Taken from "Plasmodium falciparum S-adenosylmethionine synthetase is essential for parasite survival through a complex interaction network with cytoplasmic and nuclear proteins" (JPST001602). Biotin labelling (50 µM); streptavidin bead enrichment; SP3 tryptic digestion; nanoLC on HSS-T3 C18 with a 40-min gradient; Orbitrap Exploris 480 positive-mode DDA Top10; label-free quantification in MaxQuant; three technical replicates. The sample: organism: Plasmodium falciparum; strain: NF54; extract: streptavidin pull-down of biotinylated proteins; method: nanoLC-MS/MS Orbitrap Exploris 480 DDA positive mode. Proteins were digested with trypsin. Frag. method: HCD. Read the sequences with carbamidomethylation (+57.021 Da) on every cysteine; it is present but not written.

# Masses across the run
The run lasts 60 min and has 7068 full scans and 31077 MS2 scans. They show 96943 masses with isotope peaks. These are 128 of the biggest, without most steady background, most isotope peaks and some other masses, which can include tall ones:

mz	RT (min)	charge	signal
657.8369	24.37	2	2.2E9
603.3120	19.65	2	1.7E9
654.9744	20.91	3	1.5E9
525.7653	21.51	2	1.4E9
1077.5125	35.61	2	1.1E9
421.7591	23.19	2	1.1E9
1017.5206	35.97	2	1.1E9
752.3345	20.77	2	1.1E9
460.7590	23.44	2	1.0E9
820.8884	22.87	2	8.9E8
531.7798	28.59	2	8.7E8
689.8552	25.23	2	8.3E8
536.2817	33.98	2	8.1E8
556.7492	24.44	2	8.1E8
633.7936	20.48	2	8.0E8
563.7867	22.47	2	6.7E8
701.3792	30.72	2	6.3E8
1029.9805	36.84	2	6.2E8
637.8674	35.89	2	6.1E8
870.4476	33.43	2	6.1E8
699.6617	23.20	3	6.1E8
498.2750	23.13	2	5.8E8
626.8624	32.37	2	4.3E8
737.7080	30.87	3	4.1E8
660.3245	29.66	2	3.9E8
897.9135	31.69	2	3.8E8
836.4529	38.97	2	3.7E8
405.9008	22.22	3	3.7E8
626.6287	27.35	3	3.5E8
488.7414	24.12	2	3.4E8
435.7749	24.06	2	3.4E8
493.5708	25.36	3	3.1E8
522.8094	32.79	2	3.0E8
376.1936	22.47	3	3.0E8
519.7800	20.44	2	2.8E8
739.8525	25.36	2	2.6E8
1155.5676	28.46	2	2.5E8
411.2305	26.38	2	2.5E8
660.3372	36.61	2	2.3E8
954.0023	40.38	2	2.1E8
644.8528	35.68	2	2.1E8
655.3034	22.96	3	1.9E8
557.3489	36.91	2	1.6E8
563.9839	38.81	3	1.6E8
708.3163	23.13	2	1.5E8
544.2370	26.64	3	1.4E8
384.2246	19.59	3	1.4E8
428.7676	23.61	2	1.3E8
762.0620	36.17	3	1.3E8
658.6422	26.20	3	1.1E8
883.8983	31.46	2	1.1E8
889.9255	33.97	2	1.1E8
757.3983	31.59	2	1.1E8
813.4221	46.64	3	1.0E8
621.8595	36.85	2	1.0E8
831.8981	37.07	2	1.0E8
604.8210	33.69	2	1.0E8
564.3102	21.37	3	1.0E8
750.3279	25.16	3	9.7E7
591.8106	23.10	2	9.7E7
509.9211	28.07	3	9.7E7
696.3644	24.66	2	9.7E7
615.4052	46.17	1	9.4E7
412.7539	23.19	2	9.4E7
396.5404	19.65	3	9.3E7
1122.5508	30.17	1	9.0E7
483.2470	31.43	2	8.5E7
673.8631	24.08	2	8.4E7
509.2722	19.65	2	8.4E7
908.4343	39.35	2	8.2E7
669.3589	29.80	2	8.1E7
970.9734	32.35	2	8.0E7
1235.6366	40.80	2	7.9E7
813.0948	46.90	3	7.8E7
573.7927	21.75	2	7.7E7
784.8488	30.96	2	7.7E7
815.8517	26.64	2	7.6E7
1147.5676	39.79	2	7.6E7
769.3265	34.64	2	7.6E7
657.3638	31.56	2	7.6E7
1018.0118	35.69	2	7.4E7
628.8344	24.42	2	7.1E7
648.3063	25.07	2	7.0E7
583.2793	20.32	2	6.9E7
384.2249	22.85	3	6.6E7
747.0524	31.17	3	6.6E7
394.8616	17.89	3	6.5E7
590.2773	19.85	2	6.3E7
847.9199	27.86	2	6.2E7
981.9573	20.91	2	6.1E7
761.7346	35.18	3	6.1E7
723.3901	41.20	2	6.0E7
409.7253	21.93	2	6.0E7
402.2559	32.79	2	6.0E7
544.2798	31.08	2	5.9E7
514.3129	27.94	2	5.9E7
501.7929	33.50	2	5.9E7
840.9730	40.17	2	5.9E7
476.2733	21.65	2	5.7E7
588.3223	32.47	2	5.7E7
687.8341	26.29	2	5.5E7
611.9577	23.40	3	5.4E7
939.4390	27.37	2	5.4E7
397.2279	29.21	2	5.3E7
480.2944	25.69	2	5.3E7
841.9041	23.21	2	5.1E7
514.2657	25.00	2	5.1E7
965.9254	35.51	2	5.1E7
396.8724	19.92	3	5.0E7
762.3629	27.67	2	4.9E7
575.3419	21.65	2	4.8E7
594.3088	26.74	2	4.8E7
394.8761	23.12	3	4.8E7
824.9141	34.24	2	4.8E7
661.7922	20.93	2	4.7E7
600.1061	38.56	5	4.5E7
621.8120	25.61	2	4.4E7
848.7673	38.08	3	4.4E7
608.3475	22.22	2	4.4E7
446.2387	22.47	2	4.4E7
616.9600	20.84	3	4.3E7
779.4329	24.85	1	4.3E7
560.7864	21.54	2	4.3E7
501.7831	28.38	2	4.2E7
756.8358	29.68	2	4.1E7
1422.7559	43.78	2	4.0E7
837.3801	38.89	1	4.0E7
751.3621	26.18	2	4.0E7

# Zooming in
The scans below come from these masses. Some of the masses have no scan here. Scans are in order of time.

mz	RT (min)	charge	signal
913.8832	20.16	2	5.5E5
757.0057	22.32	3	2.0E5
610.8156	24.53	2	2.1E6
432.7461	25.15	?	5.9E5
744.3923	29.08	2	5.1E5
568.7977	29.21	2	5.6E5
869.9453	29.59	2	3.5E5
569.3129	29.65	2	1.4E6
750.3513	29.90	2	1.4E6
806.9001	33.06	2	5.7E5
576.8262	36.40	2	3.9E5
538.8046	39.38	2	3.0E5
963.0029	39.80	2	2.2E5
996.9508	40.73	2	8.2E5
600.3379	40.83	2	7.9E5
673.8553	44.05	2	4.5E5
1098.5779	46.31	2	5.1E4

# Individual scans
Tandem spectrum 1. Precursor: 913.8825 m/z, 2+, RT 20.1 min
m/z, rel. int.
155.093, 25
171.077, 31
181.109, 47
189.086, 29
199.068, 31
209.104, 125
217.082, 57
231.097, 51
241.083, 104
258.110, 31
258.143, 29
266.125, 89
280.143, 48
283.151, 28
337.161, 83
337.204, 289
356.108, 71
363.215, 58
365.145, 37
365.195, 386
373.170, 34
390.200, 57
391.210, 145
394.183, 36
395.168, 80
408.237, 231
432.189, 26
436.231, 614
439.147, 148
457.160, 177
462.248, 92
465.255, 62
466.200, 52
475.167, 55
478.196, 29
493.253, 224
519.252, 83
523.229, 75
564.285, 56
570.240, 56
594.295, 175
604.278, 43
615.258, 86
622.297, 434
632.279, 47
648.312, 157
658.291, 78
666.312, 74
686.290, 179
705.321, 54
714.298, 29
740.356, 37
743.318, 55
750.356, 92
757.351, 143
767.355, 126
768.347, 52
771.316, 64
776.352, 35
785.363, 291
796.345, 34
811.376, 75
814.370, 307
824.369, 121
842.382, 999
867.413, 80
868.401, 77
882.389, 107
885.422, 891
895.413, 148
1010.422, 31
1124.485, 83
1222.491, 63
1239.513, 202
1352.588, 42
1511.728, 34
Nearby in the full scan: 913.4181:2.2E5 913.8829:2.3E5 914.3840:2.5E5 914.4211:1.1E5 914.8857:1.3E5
Possible sequences:
#1 EEDTIDNQDTFENEK (90%)
Fragment matches:
y3	390.200
y5	666.312
y6	767.355
y7	882.389
y8	1010.422
y9	1124.485
y10	1239.513
y11	1352.588
b4	475.167
y2-H2O	258.143
y3-NH3	373.170
y10-NH3	1222.491
b2-H2O	241.083
b3-H2O	356.108
b4-H2O	457.160
b5-H2O	570.240
a2	231.097

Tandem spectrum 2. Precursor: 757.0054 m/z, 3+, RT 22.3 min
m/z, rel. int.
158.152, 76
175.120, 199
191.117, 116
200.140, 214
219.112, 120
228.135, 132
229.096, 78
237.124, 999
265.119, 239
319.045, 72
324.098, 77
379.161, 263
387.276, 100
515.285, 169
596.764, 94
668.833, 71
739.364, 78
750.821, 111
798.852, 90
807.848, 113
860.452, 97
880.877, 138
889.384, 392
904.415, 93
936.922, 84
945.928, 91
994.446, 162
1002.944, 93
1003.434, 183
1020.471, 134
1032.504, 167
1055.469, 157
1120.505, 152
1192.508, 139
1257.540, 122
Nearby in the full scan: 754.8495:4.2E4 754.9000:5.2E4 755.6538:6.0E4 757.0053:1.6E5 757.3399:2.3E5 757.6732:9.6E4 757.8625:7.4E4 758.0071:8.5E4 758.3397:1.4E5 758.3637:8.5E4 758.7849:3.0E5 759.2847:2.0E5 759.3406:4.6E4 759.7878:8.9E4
Possible sequences:
#1 TYNIYNNEHTDQCNDVIR (99%)
Fragment matches:
y1	175.120
y3	387.276
y7	904.415
y9	1120.505
y10	1257.540
y12++	750.821
y13++	807.848
y14++	889.384
y15++	945.928
y16++	1002.944
b2	265.119
b3	379.161
y13-H2O++	798.852
y14-NH3++	880.877
y15-H2O++	936.922
b8-H2O	994.446
a2	237.124
NI-CO internal	200.140
NI internal	228.135

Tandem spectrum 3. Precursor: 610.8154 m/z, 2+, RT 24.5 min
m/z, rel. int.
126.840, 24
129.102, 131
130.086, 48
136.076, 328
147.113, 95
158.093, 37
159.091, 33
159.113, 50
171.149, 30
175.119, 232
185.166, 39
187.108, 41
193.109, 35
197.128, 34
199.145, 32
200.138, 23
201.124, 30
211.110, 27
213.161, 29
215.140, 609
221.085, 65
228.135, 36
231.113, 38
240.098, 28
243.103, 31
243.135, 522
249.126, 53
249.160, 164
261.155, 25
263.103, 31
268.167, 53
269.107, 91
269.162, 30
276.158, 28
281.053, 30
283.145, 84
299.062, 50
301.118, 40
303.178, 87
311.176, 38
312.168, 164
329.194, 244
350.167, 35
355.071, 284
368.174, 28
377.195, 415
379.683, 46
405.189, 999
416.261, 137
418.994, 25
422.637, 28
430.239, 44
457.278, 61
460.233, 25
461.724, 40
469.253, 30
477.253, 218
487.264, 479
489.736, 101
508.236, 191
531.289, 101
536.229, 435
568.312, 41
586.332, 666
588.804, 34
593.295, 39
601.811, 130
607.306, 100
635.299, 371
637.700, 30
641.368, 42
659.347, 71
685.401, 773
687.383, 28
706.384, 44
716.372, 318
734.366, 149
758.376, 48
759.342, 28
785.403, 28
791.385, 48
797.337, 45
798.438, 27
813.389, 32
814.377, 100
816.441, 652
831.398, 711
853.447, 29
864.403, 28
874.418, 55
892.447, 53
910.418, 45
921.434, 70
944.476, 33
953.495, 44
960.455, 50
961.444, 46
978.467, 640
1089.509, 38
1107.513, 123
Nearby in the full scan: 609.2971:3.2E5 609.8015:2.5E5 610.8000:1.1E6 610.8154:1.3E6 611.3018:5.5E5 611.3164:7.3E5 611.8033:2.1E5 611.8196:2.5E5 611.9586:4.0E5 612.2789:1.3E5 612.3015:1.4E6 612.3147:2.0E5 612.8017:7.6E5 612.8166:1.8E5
Possible sequences:
#1 [-17.0265]-QGVHMVVGTPGR (99%)
Fragment matches:
y1	175.119
y3	329.194
y4	430.239
y5	487.264
y6	586.332
y7	685.401
y8	816.441
y9	953.495
y9++	477.253
b4	405.189
b5	536.229
b6	635.299
b7	734.366
b8	791.385
y1-NH3	158.093
y3-NH3	312.168
y5-H2O	469.253
y8-H2O	798.438
b9-H2O	874.418
a4	377.195
a5	508.236
a6	607.306
parent-H2O++	601.811
VV-CO internal	171.149
VV internal	199.145
HM internal	269.107
VHM internal	368.174

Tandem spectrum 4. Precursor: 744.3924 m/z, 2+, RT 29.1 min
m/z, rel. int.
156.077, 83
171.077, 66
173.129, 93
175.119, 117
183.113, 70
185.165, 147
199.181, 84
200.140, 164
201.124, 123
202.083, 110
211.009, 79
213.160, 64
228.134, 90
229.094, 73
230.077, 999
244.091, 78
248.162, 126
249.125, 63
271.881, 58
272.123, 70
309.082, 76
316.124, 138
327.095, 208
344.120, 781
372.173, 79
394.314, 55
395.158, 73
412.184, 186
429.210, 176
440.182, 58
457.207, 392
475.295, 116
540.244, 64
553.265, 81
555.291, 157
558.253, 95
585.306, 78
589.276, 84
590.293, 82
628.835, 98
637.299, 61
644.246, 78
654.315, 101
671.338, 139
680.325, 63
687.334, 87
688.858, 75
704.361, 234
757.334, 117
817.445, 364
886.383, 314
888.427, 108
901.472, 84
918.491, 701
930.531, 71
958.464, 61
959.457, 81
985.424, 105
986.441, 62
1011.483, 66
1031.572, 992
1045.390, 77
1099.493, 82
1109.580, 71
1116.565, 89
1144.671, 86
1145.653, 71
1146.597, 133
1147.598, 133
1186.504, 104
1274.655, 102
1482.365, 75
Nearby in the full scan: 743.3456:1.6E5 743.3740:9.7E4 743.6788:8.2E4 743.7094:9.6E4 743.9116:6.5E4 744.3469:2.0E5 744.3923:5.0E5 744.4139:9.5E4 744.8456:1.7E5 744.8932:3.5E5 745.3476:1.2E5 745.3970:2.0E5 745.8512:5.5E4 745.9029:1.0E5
Possible sequences:
#1 DNNIITLNDNITK (99%)
Fragment matches:
y2	248.162
y4	475.295
y6	704.361
y7	817.445
y8	918.491
y9	1031.572
y10	1144.671
b2	230.077
b3	344.120
b4	457.207
b6	671.338
y6-NH3	687.334
y8-NH3	901.472
b3-NH3	327.095
b4-NH3	440.182
b5-NH3	553.265
b6-NH3	654.315
a2	202.083
a3	316.124
a4	429.210
NI-CO internal	200.140
NI internal	228.134
NN internal	229.094

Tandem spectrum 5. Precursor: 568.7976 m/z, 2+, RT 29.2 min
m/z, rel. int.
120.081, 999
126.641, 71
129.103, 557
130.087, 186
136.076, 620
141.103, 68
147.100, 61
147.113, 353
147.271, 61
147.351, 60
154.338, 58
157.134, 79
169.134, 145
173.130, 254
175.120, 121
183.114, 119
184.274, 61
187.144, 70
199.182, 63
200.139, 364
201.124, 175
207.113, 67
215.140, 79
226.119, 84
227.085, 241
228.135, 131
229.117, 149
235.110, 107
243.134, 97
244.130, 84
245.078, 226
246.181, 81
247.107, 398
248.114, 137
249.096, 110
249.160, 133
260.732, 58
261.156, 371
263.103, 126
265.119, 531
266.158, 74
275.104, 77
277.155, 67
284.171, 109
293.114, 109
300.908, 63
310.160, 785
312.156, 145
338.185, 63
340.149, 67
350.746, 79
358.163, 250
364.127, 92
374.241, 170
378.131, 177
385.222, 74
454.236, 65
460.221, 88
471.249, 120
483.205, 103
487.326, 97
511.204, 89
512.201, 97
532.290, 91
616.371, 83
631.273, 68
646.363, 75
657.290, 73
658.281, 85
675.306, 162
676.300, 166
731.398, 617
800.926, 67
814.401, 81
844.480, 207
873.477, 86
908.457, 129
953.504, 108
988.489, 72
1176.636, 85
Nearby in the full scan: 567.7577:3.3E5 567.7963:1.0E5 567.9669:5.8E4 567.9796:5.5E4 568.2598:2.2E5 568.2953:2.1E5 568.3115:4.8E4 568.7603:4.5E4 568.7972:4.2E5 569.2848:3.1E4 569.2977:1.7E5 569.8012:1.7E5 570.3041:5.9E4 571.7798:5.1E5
Possible sequences:
#1 EYIDEILNK (99%)
Fragment matches:
y1	147.113
y2	261.156
y3	374.241
y4	487.326
y5	616.371
y6	731.398
y7	844.480
b2	293.114
y1-H2O	129.103
y1-NH3	130.087
y2-NH3	244.130
b2-H2O	275.104
a2	265.119
IDE-H2O internal	340.149
IDE internal	358.163
IDEI internal	471.249
imm(Y)	136.076

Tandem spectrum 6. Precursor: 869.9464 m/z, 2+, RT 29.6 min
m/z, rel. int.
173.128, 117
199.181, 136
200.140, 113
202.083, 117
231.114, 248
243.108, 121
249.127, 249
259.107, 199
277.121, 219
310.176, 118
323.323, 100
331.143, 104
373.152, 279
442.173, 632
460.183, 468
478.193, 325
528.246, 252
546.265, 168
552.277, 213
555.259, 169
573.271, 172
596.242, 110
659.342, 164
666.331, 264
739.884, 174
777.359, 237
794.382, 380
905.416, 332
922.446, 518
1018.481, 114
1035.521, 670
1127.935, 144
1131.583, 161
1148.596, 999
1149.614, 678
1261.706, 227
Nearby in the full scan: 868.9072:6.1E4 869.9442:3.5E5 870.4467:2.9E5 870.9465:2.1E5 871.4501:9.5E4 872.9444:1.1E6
Possible sequences:
#1 EFNSILLQQNNQYK (99%)
Fragment matches:
y2	310.176
y4	552.277
y5	666.331
y6	794.382
y7	922.446
y8	1035.521
y9	1148.596
y10	1261.706
b2	277.121
b4	478.193
y6-NH3	777.359
y7-NH3	905.416
y8-NH3	1018.481
y9-NH3	1131.583
b2-H2O	259.107
b3-H2O	373.152
b4-H2O	460.183
b5-H2O	573.271
a2	249.127
NS internal	202.083
QN internal	243.108

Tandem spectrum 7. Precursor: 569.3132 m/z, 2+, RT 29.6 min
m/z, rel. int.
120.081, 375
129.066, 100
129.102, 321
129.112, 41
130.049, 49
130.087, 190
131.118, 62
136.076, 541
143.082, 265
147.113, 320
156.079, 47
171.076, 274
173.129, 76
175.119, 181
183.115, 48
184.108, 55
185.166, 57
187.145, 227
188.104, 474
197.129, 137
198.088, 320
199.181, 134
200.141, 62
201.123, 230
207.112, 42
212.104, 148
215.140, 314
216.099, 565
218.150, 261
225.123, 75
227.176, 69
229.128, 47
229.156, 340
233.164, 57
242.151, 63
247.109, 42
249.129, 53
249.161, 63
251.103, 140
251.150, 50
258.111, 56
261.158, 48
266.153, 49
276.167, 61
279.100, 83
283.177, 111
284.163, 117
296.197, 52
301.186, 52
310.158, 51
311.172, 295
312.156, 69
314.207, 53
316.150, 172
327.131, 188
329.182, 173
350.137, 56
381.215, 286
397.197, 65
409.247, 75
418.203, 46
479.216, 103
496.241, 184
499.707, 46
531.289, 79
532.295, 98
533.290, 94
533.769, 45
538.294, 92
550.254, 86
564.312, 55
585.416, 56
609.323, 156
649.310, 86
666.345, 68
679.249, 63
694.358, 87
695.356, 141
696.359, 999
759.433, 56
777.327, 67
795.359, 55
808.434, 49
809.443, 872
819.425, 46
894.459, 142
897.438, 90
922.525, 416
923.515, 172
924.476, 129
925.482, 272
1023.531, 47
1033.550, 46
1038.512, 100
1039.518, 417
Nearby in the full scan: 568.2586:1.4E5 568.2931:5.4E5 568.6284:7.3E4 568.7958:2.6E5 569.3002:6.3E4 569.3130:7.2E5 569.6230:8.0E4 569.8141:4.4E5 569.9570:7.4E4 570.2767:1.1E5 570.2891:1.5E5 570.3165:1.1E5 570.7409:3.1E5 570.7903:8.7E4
Possible sequences:
#1 NTLISLDYAK (99%)
Fragment matches:
y1	147.113
y2	218.150
y3	381.215
y4	496.241
y5	609.323
y6	696.359
y7	809.443
y8	922.525
b2	216.099
b3	329.182
y1-H2O	129.102
y1-NH3	130.087
y2-H2O	200.141
y2-NH3	201.123
y4-NH3	479.216
b2-H2O	198.088
b3-H2O	311.172
b3-NH3	312.156
a2	188.104
a3	301.186
TL-CO internal	187.145
TL-H2O internal	197.129
LI-CO internal	199.181
TL internal	215.140
LI internal	227.176
DY-CO internal	251.103
DY internal	279.100
LIS-H2O internal	296.197
LIS internal	314.207
SLD internal	316.150
DYA internal	350.137
imm(Y)	136.076

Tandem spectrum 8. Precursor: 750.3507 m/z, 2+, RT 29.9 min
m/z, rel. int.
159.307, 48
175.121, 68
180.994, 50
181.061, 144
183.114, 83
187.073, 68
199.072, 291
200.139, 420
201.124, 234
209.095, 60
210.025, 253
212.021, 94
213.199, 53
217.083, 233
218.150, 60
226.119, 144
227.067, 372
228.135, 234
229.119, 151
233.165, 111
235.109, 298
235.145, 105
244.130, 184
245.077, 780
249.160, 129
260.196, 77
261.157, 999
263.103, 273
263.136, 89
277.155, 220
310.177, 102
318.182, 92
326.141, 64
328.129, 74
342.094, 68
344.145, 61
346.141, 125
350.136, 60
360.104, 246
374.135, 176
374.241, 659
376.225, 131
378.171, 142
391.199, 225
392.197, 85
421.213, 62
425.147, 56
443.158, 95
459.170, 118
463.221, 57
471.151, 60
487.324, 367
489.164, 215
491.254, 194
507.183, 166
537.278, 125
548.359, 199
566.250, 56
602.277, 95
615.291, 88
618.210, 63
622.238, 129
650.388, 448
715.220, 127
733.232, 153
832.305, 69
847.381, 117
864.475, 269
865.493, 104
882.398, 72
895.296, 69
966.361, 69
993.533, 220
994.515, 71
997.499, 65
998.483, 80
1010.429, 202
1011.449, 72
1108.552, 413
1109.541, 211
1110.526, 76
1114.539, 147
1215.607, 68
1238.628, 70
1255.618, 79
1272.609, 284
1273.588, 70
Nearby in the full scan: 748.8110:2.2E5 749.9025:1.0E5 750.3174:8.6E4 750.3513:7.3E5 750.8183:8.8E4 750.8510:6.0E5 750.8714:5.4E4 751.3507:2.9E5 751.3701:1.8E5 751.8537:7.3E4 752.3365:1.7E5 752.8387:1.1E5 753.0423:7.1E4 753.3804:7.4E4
Possible sequences:
#1 EDFDEDVYIINK (99%)
Fragment matches:
y2	261.157
y3	374.241
y4	487.324
y5	650.388
y7	864.475
y8	993.533
y9	1108.552
y10	1255.618
b2	245.077
y2-NH3	244.130
b2-H2O	227.067
b3-H2O	374.135
b4-H2O	489.164
b5-H2O	618.210
b6-H2O	733.232
b7-H2O	832.305
a2	217.083
DED-H2O internal	342.094
EDV internal	344.145
DED internal	360.104
VYI internal	376.225
DEDV internal	459.170
DVYI internal	491.254

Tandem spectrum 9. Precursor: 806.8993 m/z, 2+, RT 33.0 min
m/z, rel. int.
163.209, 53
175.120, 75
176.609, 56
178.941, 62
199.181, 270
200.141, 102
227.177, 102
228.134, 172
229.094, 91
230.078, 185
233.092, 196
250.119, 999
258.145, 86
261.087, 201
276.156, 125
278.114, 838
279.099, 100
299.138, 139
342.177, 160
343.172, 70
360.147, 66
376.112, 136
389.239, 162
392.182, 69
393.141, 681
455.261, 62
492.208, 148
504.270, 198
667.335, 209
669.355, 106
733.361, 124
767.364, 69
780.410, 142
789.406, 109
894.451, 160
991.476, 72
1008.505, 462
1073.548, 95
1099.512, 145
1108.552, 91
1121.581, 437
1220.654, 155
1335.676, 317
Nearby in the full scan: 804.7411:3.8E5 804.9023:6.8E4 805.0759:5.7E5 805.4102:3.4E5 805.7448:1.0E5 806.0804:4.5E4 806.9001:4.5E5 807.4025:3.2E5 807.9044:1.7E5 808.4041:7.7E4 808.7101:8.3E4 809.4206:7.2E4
Possible sequences:
#1 NYDVINNIYDIEK (99%)
Fragment matches:
y2	276.156
y3	389.239
y4	504.270
y5	667.335
y6	780.410
y7	894.451
y8	1008.505
y9	1121.581
y10	1220.654
y11	1335.676
b2	278.114
b3	393.141
b4	492.208
y2-H2O	258.145
y8-NH3	991.476
b2-NH3	261.087
b3-NH3	376.112
a2	250.119
IN-CO internal	200.141
IN internal	228.134
NN internal	229.094
YD internal	279.099
INN internal	342.177
IYD internal	392.182
INNI internal	455.261

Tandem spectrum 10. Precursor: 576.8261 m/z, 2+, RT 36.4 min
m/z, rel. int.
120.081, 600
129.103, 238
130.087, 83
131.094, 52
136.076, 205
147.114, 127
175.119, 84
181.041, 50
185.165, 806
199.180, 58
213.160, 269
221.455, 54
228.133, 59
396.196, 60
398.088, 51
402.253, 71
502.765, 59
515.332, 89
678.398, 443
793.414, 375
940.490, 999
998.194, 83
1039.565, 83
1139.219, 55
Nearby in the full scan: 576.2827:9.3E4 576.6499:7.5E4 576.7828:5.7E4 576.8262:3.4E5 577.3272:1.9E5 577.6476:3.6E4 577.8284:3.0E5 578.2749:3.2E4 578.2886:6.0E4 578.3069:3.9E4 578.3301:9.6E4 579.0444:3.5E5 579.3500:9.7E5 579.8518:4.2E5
Possible sequences:
#1 IVFDYLNIR (99%)
Fragment matches:
y1	175.119
y3	402.253
y4	515.332
y5	678.398
y6	793.414
y7	940.490
y8	1039.565
b2	213.160
a2	185.165
LN internal	228.133
imm(F)	120.081
imm(Y)	136.076

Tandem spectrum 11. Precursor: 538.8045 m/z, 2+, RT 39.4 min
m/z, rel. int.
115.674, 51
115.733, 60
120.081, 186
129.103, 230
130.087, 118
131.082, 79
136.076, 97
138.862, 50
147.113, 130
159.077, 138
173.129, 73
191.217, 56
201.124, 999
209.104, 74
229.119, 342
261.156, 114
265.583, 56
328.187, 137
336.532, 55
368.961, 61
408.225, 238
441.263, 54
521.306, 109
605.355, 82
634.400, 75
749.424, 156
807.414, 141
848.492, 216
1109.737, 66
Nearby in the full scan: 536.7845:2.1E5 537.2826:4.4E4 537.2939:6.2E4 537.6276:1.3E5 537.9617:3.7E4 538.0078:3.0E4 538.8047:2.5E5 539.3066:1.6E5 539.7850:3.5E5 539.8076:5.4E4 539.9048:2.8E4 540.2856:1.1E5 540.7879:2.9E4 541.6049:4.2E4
Possible sequences:
#1 DIVDIIFNK (99%)
Fragment matches:
y1	147.113
y2	261.156
y3	408.225
y4	521.306
y5	634.400
y6	749.424
y7	848.492
b2	229.119
b3	328.187
y1-H2O	129.103
y1-NH3	130.087
a2	201.124
imm(F)	120.081

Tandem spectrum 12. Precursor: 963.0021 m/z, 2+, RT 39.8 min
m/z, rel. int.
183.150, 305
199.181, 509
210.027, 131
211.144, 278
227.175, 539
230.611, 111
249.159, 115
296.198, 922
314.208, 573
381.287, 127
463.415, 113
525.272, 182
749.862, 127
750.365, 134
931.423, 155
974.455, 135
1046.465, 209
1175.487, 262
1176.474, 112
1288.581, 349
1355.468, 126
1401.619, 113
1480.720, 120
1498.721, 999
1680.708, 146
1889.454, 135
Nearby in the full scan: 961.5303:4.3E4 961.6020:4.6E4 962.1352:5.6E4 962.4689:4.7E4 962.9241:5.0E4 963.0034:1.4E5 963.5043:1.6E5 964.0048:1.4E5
Possible sequences:
#1 ILSLPILEDENYYTNK (90%)
Fragment matches:
y4	525.272
y7	931.423
y8	1046.465
y9	1175.487
y10	1288.581
y12	1498.721
y12++	749.862
b2	227.175
b3	314.208
y12-H2O	1480.720
b3-H2O	296.198
a2	199.181
LP-CO internal	183.150
LP internal	211.144
y12++ isotope	750.365

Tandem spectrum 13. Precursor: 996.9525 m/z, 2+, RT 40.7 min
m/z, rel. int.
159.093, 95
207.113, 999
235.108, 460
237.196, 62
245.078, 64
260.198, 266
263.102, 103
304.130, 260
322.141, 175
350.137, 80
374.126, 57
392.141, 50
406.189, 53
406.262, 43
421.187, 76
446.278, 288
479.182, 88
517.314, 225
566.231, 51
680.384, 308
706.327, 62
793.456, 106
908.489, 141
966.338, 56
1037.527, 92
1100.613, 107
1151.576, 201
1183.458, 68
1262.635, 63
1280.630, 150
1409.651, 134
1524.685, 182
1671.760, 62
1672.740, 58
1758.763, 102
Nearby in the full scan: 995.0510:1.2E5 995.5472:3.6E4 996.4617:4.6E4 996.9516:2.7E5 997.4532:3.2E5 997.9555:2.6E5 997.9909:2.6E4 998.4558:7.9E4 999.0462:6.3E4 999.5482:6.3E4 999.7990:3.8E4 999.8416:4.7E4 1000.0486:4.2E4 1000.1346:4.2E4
Possible sequences:
#1 SFSFDEENEDIYAWLK (99%)
Fragment matches:
y2	260.198
y3	446.278
y4	517.314
y5	680.384
y6	793.456
y7	908.489
y8	1037.527
y9	1151.576
y10	1280.630
y11	1409.651
y12	1524.685
y13	1671.760
y14	1758.763
b2	235.108
b3	322.141
b3-H2O	304.130
b5-H2O	566.231
a2	207.113
DE internal	245.078
FD internal	263.102
SFD internal	350.137
YAW internal	421.187
SFDE internal	479.182
imm(W)	159.093

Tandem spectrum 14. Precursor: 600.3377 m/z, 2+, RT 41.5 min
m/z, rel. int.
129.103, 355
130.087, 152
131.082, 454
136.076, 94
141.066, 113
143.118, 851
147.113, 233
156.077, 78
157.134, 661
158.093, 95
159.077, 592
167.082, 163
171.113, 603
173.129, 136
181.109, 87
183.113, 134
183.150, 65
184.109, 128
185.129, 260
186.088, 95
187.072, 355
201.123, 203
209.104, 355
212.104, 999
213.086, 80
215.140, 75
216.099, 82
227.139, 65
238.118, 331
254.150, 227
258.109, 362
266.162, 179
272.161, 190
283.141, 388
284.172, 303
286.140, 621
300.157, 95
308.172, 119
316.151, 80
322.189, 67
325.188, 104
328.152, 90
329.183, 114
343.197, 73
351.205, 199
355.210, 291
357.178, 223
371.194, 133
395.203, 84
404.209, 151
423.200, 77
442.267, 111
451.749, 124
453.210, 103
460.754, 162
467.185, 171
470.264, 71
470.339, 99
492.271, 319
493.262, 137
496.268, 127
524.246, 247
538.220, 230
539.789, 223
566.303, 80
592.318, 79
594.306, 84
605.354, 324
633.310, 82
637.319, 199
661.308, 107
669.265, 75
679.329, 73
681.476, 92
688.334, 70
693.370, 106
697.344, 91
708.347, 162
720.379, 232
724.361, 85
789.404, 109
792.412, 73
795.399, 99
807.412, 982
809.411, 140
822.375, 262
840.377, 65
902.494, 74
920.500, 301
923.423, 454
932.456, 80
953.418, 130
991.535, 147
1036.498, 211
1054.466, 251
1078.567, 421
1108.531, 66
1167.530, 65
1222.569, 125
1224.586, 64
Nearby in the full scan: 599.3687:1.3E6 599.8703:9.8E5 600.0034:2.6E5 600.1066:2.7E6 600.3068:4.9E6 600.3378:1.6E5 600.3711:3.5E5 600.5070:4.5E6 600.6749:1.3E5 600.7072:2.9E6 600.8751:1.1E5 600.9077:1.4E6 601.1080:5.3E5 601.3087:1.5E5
Possible sequences: no reliable match
Some peaks fit a peptide that may have been co-isolated: VADALTNAVAHVDDMPNALSALSDLHAHK [z=5] - y1 147.113, b2 171.113, y2 284.172, b3 286.140, y3 355.210, b4 357.178, b5 470.264, y4 492.271, y5 605.354, y6 720.379, y7 807.412, y8 920.500, y9 991.535, y10 1078.567

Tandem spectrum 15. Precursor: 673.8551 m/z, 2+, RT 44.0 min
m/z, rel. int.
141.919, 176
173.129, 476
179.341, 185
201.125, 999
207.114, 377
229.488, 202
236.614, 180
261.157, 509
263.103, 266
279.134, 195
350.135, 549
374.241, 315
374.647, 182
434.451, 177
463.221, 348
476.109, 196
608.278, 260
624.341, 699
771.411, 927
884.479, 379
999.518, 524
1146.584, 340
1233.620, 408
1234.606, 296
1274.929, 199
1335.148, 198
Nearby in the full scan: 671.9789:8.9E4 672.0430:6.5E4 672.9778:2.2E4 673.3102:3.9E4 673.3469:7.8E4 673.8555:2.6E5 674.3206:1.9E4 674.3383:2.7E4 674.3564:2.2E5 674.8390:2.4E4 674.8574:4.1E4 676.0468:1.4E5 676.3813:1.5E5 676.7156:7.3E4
Possible sequences:
#1 ISFDIFSYLNK (99%)
Fragment matches:
y2	261.157
y3	374.241
y5	624.341
y6	771.411
y8	999.518
y9	1146.584
y10	1233.620
b2	201.125
b4	463.221
a2	173.129
FD internal	263.103
SFD internal	350.135

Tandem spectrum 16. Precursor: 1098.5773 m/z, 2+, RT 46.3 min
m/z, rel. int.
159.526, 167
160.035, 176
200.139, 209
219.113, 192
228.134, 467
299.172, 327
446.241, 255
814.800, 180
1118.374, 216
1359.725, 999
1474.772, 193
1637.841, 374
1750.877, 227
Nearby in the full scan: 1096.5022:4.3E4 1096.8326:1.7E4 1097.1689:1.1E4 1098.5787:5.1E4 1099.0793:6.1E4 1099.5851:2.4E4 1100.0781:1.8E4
Possible sequences:
#1 NIAFIYDPDNYVIELIQR (90%)
Fragment matches:
y11	1359.725
y12	1474.772
y13	1637.841
y14	1750.877
b2	228.134
b3	299.172
b4	446.241
a2	200.139
AF internal	219.113

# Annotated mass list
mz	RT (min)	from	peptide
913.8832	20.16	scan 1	EEDTIDNQDTFENEK
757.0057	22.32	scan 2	TYNIYNNEHTDQCNDVIR
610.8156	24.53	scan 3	[-17.0265]-QGVHMVVGTPGR
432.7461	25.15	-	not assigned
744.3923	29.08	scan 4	DNNIITLNDNITK
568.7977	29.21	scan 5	EYIDEILNK
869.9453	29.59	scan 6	EFNSILLQQNNQYK
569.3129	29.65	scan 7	NTLISLDYAK
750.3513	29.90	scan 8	EDFDEDVYIINK
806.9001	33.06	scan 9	NYDVINNIYDIEK
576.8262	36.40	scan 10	IVFDYLNIR
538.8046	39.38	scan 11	DIVDIIFNK
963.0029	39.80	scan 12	ILSLPILEDENYYTNK
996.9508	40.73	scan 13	SFSFDEENEDIYAWLK
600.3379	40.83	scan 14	not assigned
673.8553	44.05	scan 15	ISFDIFSYLNK
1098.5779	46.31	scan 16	NIAFIYDPDNYVIELIQR